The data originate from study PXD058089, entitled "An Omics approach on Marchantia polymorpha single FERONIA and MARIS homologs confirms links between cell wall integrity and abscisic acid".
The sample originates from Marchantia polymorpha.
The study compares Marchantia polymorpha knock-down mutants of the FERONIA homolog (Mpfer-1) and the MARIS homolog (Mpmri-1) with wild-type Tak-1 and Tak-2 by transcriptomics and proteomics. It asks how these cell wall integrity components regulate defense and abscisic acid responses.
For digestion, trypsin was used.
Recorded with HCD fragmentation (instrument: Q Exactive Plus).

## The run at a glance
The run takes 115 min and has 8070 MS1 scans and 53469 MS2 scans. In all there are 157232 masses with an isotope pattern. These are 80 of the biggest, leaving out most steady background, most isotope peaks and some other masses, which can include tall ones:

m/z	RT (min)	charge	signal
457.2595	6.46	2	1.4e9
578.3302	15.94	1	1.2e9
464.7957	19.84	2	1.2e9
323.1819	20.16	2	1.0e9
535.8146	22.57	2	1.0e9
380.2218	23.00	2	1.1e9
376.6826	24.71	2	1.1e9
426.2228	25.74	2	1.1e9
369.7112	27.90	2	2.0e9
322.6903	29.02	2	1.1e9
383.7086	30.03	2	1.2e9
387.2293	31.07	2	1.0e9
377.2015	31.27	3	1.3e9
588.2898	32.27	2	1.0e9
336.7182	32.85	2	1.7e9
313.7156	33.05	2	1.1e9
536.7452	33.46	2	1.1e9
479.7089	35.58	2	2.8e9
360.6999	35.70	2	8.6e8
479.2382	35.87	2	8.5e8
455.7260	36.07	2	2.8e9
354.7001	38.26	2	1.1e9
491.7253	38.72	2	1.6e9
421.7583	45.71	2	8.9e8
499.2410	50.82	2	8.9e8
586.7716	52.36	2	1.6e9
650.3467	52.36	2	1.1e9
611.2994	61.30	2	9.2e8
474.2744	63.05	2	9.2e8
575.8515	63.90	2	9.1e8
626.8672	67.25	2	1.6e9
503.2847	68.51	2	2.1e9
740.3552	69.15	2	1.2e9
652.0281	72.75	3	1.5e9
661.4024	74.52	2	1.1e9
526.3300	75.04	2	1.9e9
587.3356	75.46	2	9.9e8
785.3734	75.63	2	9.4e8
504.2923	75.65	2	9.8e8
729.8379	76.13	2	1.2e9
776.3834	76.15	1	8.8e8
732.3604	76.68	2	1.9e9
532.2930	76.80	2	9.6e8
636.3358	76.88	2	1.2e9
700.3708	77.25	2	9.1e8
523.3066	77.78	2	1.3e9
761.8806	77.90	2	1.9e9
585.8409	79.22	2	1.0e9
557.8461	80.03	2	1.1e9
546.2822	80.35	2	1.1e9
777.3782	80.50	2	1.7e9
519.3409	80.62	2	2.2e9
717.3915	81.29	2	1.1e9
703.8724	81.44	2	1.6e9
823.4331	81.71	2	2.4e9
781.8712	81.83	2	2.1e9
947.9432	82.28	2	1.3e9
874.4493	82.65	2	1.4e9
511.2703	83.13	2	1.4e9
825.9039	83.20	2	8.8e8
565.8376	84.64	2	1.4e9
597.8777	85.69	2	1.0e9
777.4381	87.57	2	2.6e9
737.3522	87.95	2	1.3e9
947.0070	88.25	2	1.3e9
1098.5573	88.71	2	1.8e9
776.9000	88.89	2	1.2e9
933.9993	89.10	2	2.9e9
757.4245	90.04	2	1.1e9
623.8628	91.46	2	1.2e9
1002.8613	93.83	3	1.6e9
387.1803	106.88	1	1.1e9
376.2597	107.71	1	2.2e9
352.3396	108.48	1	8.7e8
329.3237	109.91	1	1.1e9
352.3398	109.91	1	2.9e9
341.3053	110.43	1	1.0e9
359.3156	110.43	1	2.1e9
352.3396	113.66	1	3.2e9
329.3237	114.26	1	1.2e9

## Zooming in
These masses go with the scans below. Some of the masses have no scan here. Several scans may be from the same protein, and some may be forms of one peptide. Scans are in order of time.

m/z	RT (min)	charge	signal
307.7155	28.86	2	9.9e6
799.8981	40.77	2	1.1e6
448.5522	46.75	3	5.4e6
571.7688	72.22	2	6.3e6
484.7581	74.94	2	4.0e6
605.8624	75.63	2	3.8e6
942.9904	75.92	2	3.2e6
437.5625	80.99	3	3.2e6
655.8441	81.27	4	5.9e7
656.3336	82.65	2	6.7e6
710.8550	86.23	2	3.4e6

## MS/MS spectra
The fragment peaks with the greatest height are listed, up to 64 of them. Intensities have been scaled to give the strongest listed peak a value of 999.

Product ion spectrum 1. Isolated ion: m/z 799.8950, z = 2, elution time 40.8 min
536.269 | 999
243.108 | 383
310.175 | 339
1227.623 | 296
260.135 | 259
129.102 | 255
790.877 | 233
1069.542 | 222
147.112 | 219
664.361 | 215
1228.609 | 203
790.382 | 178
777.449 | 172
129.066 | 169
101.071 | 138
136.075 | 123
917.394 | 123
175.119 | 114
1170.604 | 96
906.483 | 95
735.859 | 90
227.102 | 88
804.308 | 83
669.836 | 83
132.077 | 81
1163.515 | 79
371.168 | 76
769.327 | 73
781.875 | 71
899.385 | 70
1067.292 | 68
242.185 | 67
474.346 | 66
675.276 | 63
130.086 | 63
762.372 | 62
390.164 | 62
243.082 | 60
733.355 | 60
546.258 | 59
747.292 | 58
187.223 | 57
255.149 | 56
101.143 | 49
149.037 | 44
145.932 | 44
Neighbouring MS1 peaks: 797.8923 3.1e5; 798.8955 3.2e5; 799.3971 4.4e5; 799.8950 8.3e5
Fragment assignments: y(1) +K at 147.11 | y(2) +Y at 310.18 | y(4) +PE at 536.27 | y(5) +K at 664.36 | y(6) +L at 777.45 | y(7) +E at 906.48 | y(8) +Y at 1069.54 | y(9) +T at 1170.60 | y(10) +G at 1227.62 | b(2) +GA at 129.07 | b(3) +N at 243.11 | b(4) +Q at 371.17 | y(1)-H2O at 129.10 | y(1)-NH3 at 130.09 | y(11)-NH3++ at 669.84 | y(13)-NH3++ at 762.37 | b(7)-NH3 at 675.28 | b(8)-NH3 at 804.31 | b(9)-NH3 at 917.39 | a(2) at 101.07 | p-H2O++ at 790.38 | p-NH3++ at 790.88 | internal PE at 227.10 | internal LK at 242.19 | internal PEY at 390.16 | imm Y at 136.08
Putative peptide: GANQGTYELKPEYK with an M+1 precursor (fairly confident, 90%) / GANQ(+0.98)GTYELKPEYK (doubtful, 5%)
The 1 Da shift has two readings: isotope or deamidation.
Protein: Uncharacterized protein (AXG93_1593s1410, A0A176WPF7)

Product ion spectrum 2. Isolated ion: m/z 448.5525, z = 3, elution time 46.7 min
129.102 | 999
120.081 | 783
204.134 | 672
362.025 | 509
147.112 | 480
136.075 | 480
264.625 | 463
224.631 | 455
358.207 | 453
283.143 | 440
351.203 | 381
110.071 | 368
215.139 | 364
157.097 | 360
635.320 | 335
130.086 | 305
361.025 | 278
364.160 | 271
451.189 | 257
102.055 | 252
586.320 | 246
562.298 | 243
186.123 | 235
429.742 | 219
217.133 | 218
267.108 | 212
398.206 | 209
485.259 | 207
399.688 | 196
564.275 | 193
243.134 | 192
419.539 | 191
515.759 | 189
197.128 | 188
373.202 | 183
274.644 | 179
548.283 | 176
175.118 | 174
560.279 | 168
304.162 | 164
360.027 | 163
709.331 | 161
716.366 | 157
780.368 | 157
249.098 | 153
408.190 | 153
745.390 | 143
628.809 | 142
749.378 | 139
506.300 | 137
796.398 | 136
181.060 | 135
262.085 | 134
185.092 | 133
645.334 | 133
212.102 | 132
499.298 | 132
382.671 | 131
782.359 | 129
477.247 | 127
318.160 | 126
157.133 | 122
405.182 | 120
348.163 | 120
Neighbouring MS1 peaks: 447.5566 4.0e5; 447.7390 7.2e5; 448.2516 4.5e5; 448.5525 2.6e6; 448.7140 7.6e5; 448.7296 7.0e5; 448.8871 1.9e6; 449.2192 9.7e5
Fragment assignments: y(1) +K at 147.11 | y(2) +G at 204.13 | y(3) +F at 351.20 | y(4)++ +P at 224.63 | y(5) +N at 562.30 | y(6) +M(+15.99) at 709.33 | y(7) +A at 780.37 | y(9)++ +HL at 515.76 | y(11)++ +PE at 628.81 | y(11)+++ at 419.54 | b(2) +SP at 185.09 | b(4) +EH at 451.19 | b(5) +L at 564.28 | b(6) +A at 635.32 | b(6)++ at 318.16 | b(7) +M(+15.99) at 782.36 | y(1)-H2O at 129.10 | y(1)-NH3 at 130.09 | y(2)-H2O at 186.12 | y(6)-CH4SO at 645.33 | y(7)-CH4SO at 716.37 | b(7)-H2O++ at 382.67 | a(2) at 157.10 | internal PEH at 364.16 | internal PEHL at 477.25 | internal PEHLA at 548.28 | imm E at 102.06 | imm H at 110.07 | imm F at 120.08
Putative peptide: SPEHLAM(+15.99)NPFGK (confident, 99%)
Protein: glutathione transferase (AXG93_2587s1640, A0A176WQR5)

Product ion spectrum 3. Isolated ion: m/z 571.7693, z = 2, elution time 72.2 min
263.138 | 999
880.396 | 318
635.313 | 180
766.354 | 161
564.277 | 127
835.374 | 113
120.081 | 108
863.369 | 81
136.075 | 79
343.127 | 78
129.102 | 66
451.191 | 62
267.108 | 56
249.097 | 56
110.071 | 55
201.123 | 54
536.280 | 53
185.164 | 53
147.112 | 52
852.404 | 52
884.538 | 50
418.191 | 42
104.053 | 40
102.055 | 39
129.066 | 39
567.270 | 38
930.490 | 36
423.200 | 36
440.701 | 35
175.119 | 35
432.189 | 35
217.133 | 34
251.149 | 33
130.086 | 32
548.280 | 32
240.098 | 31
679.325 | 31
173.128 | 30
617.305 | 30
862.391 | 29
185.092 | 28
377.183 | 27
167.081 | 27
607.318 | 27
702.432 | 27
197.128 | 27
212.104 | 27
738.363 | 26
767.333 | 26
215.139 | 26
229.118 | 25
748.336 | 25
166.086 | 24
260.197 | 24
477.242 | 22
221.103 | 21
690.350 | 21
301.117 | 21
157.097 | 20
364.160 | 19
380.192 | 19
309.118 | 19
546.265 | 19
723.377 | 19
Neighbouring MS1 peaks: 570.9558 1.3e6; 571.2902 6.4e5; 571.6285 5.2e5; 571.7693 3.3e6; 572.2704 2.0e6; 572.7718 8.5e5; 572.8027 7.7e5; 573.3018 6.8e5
Against scan 2, the neutral mass is about 201.11 Da lighter. Shared peaks include that scan's b(2), b(4), b(5) and b(6).
Fragment assignments: y(1) +F at 166.09 | y(2) +P at 263.14 | y(3) +N at 377.18 | b(2) +SP at 185.09 | b(4) +EH at 451.19 | b(5) +L at 564.28 | b(6) +A at 635.31 | b(7) +M at 766.35 | b(8) +N at 880.40 | b(8)++ at 440.70 | b(2)-H2O at 167.08 | b(5)-H2O at 546.27 | b(6)-H2O at 617.31 | b(7)-H2O at 748.34 | b(8)-H2O at 862.39 | b(8)-NH3 at 863.37 | b(8)-NH3++ at 432.19 | a(2) at 157.10 | a(4) at 423.20 | a(5) at 536.28 | a(6) at 607.32 | a(7) at 738.36 | a(8) at 852.40 | internal NP at 212.10 | internal EH-H2O at 249.10 | internal HL at 251.15 | internal EH at 267.11 | internal PEH at 364.16 | internal EHL at 380.19 | internal PEHL at 477.24 | internal PEHLA at 548.28 | internal PEHLAM at 679.33 | imm E at 102.06 | imm M at 104.05 | imm H at 110.07 | imm F at 120.08
Putative peptide: SPEHLAMNPF (confident, 99%)
Protein: glutathione transferase (AXG93_2587s1640, A0A176WQR5)

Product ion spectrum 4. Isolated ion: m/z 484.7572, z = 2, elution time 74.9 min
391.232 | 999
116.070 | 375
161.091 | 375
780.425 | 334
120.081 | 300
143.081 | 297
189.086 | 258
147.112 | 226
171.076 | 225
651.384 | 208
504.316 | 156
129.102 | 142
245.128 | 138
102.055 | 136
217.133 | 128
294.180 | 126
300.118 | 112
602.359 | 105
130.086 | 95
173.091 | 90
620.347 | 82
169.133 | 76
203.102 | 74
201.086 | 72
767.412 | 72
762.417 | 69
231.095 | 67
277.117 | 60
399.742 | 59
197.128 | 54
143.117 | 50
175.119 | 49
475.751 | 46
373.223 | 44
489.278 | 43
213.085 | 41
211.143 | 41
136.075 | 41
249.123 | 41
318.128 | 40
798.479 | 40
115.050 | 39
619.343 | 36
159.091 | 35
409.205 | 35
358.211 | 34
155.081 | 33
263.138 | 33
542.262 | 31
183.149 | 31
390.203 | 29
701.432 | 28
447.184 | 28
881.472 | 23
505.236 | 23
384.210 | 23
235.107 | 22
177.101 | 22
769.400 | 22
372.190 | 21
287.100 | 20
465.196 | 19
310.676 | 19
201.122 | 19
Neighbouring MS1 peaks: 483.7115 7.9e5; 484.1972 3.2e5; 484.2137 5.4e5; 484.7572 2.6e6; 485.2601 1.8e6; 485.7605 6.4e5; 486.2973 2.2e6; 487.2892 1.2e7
Fragment assignments: y(1) +K at 147.11 | y(2) +F at 294.18 | y(3) +P at 391.23 | y(4) +L at 504.32 | y(5) +F at 651.38 | y(6) +E at 780.43 | y(7) +T at 881.47 | b(2) +ST at 189.09 | b(3) +E at 318.13 | b(4) +F at 465.20 | y(1)-H2O at 129.10 | y(1)-NH3 at 130.09 | y(3)-H2O at 373.22 | y(6)-H2O at 762.42 | b(2)-H2O at 171.08 | b(3)-H2O at 300.12 | b(4)-H2O at 447.18 | a(2) at 161.09 | p-H2O++ at 475.75 | internal LP-CO at 183.15 | internal TE-CO at 203.10 | internal LP at 211.14 | internal TE-H2O at 213.09 | internal PF-CO at 217.13 | internal TE at 231.10 | internal PF at 245.13 | internal EF-CO at 249.12 | internal EF at 277.12 | internal FLP at 358.21 | internal EFL-H2O at 372.19 | internal EFL at 390.20 | imm E at 102.06 | imm F at 120.08
Putative peptide: STEFLPFK (confident, 99%)
Protein: Nudix hydrolase domain-containing protein (AXG93_4027s1270, A0A176W7N0)

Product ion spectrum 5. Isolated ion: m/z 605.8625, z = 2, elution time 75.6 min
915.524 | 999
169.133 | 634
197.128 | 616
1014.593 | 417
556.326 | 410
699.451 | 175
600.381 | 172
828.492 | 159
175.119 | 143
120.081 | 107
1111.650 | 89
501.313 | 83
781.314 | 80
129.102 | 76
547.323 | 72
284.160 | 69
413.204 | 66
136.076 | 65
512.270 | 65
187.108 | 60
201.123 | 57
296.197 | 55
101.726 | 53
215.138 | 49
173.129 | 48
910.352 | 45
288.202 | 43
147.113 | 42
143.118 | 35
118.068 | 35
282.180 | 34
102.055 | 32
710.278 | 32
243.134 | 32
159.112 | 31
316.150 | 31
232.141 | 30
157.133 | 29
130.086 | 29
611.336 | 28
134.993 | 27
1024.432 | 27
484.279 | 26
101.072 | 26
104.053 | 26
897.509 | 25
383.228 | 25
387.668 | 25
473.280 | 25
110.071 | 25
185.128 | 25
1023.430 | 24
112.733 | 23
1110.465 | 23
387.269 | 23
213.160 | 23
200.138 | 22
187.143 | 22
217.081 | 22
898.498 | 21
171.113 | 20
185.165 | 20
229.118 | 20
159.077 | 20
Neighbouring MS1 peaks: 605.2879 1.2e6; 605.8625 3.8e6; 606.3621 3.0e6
Fragment assignments: y(1) +R at 175.12 | y(2) +I at 288.20 | y(3) +V at 387.27 | y(4) +N at 501.31 | y(5) +V at 600.38 | y(6) +V at 699.45 | y(7) +E at 828.49 | y(8) +S at 915.52 | y(9) +V at 1014.59 | y(10) +P at 1111.65 | y(10)++ at 556.33 | b(2) +VP at 197.13 | b(3) +V at 296.20 | b(4) +S at 383.23 | b(5) +E at 512.27 | b(6) +V at 611.34 | y(8)-H2O at 897.51 | y(8)-NH3 at 898.50 | y(10)-H2O++ at 547.32 | a(2) at 169.13 | a(5) at 484.28 | internal VS-CO at 159.11 | internal VI-CO at 185.17 | internal VS at 187.11 | internal EV-CO at 201.12 | internal VI at 213.16 | internal SE at 217.08 | internal EV at 229.12 | internal PVS at 284.16 | internal VSE at 316.15 | internal PVSE at 413.20 | imm E at 102.06
Putative peptide: VPVSEVVNVIR (confident, 99%)
Protein: Nudix hydrolase domain-containing protein (AXG93_4027s1270, A0A176W7N0)

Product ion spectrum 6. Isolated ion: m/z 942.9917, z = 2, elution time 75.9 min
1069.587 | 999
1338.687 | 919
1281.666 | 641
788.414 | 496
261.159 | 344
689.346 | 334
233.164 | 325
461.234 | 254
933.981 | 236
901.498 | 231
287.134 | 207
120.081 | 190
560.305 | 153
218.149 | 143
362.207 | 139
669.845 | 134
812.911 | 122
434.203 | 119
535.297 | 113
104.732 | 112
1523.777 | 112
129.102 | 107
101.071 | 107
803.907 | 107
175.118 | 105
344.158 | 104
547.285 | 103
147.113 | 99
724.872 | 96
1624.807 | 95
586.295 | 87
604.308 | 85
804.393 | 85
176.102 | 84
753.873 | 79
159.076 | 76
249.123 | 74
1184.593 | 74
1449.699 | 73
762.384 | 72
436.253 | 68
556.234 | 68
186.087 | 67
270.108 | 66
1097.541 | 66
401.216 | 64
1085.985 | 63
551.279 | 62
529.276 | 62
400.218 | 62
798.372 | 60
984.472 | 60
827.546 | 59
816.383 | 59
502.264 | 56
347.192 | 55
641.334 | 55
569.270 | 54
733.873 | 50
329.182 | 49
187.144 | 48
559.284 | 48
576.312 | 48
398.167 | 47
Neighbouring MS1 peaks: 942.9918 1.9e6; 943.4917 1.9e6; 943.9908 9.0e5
Fragment assignments: y(1) +K at 147.11 | y(2) +A at 218.15 | y(3) +E at 347.19 | y(4) +N at 461.23 | y(5) +V at 560.31 | y(6) +E at 689.35 | y(7) +V at 788.41 | y(8) +I at 901.50 | y(10) +PA at 1069.59 | y(10)++ at 535.30 | y(12) +PD at 1281.67 | y(12)++ at 641.33 | y(13) +G at 1338.69 | y(13)++ at 669.85 | y(14)++ +Q at 733.87 | y(15) +G at 1523.78 | y(15)++ at 762.38 | y(16) +T at 1624.81 | y(16)++ at 812.91 | b(2) +IF at 261.16 | b(3) +T at 362.21 | b(5) +GQ at 547.29 | b(6) +G at 604.31 | b(8) +PD at 816.38 | b(10) +PA at 984.47 | y(1)-H2O at 129.10 | y(3)-H2O at 329.18 | y(14)-H2O++ at 724.87 | y(15)-NH3++ at 753.87 | y(16)-H2O++ at 803.91 | y(16)-NH3++ at 804.39 | b(4)-H2O at 401.22 | b(5)-H2O at 529.28 | b(6)-H2O at 586.30 | b(8)-H2O at 798.37 | a(2) at 233.16 | a(6) at 576.31 | p-H2O++ at 933.98 | internal TG at 159.08 | internal GQ at 186.09 | internal FT at 249.12 | internal GPD at 270.11 | internal TGQ at 287.13 | internal TGQG at 344.16 | internal QGPD at 398.17 | internal FTGQ at 434.20 | imm Q at 101.07 | imm F at 120.08
Putative peptide: IFTGQGPDPAIVEVNEAK (confident, 99%)
Protein: glutathione transferase (AXG93_2587s1640, A0A176WQR5)

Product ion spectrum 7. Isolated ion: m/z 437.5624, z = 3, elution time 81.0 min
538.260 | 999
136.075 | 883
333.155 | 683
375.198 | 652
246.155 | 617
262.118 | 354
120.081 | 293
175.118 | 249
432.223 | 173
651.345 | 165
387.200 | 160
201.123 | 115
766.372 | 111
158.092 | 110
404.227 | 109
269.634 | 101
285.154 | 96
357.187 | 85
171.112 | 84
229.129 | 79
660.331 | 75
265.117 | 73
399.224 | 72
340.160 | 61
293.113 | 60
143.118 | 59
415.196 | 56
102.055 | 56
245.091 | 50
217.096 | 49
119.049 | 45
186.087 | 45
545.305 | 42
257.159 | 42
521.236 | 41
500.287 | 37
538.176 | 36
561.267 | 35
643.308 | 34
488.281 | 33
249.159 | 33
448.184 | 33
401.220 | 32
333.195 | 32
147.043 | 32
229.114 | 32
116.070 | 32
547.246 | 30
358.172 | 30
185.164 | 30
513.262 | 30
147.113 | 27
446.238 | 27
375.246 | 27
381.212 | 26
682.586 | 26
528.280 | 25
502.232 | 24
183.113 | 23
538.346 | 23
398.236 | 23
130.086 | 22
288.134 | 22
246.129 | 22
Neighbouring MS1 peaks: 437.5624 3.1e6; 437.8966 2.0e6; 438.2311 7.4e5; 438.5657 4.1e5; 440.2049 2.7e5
Fragment assignments: y(1) +R at 175.12 | y(2) +A at 246.16 | y(3) +E at 375.20 | y(4) +Y at 538.26 | y(4)++ at 269.63 | y(5) +I at 651.35 | y(6) +D at 766.37 | b(2) +FN at 262.12 | b(3) +A at 333.16 | b(4) +V at 432.22 | b(5) +L at 545.31 | b(6) +D at 660.33 | y(1)-NH3 at 158.09 | y(2)-NH3 at 229.13 | y(3)-H2O at 357.19 | y(3)-NH3 at 358.17 | y(4)-NH3 at 521.24 | b(2)-NH3 at 245.09 | b(4)-NH3 at 415.20 | b(5)-NH3 at 528.28 | b(6)-NH3 at 643.31 | a(4) at 404.23 | internal AV-CO at 143.12 | internal AV at 171.11 | internal NA at 186.09 | internal YE-CO at 265.12 | internal NAV at 285.15 | internal YE at 293.11 | internal NAVL at 398.24 | internal AVLD at 399.22 | imm E at 102.06 | imm F at 120.08 | imm Y at 136.08
Putative peptide: FNAVLDIYEAR (confident, 99%)
Protein: glutathione transferase (AXG93_2587s1640, A0A176WQR5)

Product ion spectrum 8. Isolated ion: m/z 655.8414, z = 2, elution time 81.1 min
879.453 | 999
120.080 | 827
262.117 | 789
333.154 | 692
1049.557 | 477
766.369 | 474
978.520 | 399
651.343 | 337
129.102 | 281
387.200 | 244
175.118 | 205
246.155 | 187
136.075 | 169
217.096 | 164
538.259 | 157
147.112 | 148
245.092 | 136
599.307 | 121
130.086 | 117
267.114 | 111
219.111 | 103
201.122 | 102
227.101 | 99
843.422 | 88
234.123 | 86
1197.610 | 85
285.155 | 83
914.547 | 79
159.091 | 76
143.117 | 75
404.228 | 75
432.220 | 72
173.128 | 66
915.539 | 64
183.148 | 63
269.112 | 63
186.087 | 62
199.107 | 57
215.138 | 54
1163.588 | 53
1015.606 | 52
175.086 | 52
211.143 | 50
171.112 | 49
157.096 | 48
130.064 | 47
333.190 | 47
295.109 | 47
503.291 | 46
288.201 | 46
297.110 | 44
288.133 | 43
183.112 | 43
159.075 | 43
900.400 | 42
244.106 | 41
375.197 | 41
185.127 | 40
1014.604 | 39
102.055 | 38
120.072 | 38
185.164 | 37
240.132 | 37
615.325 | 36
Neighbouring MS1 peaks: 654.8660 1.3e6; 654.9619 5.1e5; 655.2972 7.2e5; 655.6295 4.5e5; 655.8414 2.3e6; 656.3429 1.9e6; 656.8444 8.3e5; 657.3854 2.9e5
Same neutral mass as scan 7, at another charge and at about the same time. Recurring here: scan 7's b(3), b(4), y(1), y(2), y(3), y(4), y(5) and y(6).
Fragment assignments: y(1) +R at 175.12 | y(2) +A at 246.16 | y(3) +E at 375.20 | y(4) +Y at 538.26 | y(5) +I at 651.34 | y(6) +D at 766.37 | y(7) +L at 879.45 | y(8) +V at 978.52 | y(9) +A at 1049.56 | b(2) +FN at 262.12 | b(3) +A at 333.15 | b(4) +V at 432.22 | b(2)-H2O at 244.11 | b(2)-NH3 at 245.09 | a(2) at 234.12 | a(4) at 404.23 | internal AV-CO at 143.12 | internal AV at 171.11 | internal NA at 186.09 | internal NAV at 285.16 | imm E at 102.06 | imm F at 120.08 | imm Y at 136.08
Putative peptide: FNAVLDIYEAR (confident, 99%)
Protein: glutathione transferase (AXG93_2587s1640, A0A176WQR5)

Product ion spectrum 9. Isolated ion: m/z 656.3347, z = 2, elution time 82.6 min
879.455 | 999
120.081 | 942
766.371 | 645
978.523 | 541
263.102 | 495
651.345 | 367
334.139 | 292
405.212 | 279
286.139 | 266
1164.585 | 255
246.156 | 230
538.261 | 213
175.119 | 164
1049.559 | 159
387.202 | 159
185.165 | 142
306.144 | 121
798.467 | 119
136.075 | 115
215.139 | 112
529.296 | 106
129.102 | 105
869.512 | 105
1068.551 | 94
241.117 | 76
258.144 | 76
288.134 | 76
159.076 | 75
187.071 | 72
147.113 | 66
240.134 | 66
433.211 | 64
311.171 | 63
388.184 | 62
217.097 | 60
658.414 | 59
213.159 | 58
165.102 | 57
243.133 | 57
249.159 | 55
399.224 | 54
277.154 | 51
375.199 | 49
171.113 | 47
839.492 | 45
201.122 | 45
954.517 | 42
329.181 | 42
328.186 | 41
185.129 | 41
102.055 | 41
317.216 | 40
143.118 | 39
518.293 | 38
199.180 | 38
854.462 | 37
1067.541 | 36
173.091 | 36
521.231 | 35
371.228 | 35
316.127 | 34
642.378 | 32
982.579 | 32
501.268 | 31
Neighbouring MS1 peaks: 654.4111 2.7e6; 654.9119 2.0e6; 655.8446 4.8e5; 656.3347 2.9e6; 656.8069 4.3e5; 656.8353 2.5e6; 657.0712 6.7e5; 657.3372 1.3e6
Relative to scan 8, this peptide measures about 0.99 Da heavier. Recurring here: that scan's y(2), y(3), y(4), y(5), y(6), y(7), y(8) and y(9). Moved by the same mass: that scan's b(2) to 263.10, b(3) to 334.14, b(4) to 433.21.
Fragment assignments: y(1) +R at 175.12 | y(2) +A at 246.16 | y(3) +E at 375.20 | y(4) +Y at 538.26 | y(5) +I at 651.35 | y(6) +D at 766.37 | y(7) +L at 879.46 | y(8) +V at 978.52 | y(9) +A at 1049.56 | y(10) +N(+0.98) at 1164.59 | b(2) +FN(+0.98) at 263.10 | b(3) +A at 334.14 | b(4) +V at 433.21 | y(4)-NH3 at 521.23 | b(3)-H2O at 316.13 | a(3) at 306.14 | a(4) at 405.21 | internal AV-CO at 143.12 | internal N(+0.98)A-CO at 159.08 | internal AV at 171.11 | internal VL-CO at 185.17 | internal N(+0.98)A at 187.07 | internal VL at 213.16 | internal IY-CO at 249.16 | internal IY at 277.15 | internal N(+0.98)AV at 286.14 | internal VLD at 328.19 | internal N(+0.98)AVL at 399.22 | imm E at 102.06 | imm F at 120.08 | imm Y at 136.08
Putative peptide: FN(+0.98)AVLDIYEAR (confident, 99%)
Protein: glutathione transferase (AXG93_2587s1640, A0A176WQR5)

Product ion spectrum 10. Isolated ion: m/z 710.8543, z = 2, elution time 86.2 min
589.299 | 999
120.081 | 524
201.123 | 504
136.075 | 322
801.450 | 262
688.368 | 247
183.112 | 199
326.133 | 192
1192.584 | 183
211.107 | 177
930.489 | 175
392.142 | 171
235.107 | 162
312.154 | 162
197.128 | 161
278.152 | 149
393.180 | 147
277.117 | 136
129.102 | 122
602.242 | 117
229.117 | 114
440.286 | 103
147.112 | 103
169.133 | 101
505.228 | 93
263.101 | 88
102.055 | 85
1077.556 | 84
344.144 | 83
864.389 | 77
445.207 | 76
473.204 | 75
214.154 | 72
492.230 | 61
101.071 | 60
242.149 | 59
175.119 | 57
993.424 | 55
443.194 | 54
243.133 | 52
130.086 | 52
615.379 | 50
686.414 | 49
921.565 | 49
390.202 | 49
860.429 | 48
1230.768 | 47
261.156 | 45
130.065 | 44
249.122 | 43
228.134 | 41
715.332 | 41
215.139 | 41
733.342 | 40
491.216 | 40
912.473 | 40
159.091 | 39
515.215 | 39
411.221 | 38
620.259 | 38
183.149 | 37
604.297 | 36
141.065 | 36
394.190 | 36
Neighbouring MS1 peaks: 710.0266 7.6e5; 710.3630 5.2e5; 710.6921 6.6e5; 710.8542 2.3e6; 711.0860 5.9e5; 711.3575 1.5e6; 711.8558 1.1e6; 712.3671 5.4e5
Fragment assignments: y(1) +K at 147.11 | y(2) +M at 278.15 | y(3) +D at 393.18 | y(5) +PV at 589.30 | y(6) +V at 688.37 | y(7) +L at 801.45 | y(8) +E at 930.49 | y(9) +F at 1077.56 | y(10) +D at 1192.58 | b(2) +EV at 229.12 | b(3) +D at 344.14 | b(4) +F at 491.22 | b(5) +E at 620.26 | b(6) +L at 733.34 | y(1)-H2O at 129.10 | y(1)-NH3 at 130.09 | y(8)-H2O at 912.47 | b(2)-H2O at 211.11 | b(3)-H2O at 326.13 | b(4)-H2O at 473.20 | b(5)-H2O at 602.24 | b(6)-H2O at 715.33 | a(1) at 102.06 | a(2) at 201.12 | internal VP-CO at 169.13 | internal VP at 197.13 | internal EL-CO at 215.14 | internal DF-CO at 235.11 | internal EL at 243.13 | internal FE-CO at 249.12 | internal DF at 263.10 | internal FE at 277.12 | internal PVD at 312.15 | internal FEL at 390.20 | internal DFE at 392.14 | internal VPVD at 411.22 | internal PVDM at 443.19 | internal DFEL at 505.23 | imm F at 120.08
Putative peptide: EVDFELVPVDMK (confident, 99%)
Protein: glutathione transferase (AXG93_2587s1640, A0A176WQR5)

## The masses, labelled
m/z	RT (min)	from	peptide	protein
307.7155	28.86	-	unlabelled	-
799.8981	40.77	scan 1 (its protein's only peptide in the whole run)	GANQGTYELKPEYK with an M+1 precursor	Uncharacterized protein (A0A176WPF7) (rests on one peptide)
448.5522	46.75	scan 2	SPEHLAM(+15.99)NPFGK	glutathione transferase (A0A176WQR5)
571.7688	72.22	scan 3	SPEHLAMNPF	glutathione transferase (A0A176WQR5)
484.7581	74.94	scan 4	STEFLPFK	Nudix hydrolase domain-containing protein (A0A176W7N0)
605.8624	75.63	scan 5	VPVSEVVNVIR	Nudix hydrolase domain-containing protein (A0A176W7N0)
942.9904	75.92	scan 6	IFTGQGPDPAIVEVNEAK	glutathione transferase (A0A176WQR5)
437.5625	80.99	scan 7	FNAVLDIYEAR	glutathione transferase (A0A176WQR5)
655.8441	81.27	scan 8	FNAVLDIYEAR	glutathione transferase (A0A176WQR5)
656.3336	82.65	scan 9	FN(+0.98)AVLDIYEAR	glutathione transferase (A0A176WQR5)
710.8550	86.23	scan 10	EVDFELVPVDMK	glutathione transferase (A0A176WQR5)

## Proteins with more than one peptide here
- Scans 2, 3, 6, 7, 8, 9 and 10: 5 peptides of glutathione transferase (AXG93_2587s1640, A0A176WQR5). These scans cover residues 105-116, 122-133 and 321-349 of its 412 residues.
- Scans 4 and 5: 2 peptides of Nudix hydrolase domain-containing protein (AXG93_4027s1270, A0A176W7N0). These scans cover residues 115-122 and 346-356 of its 399 residues.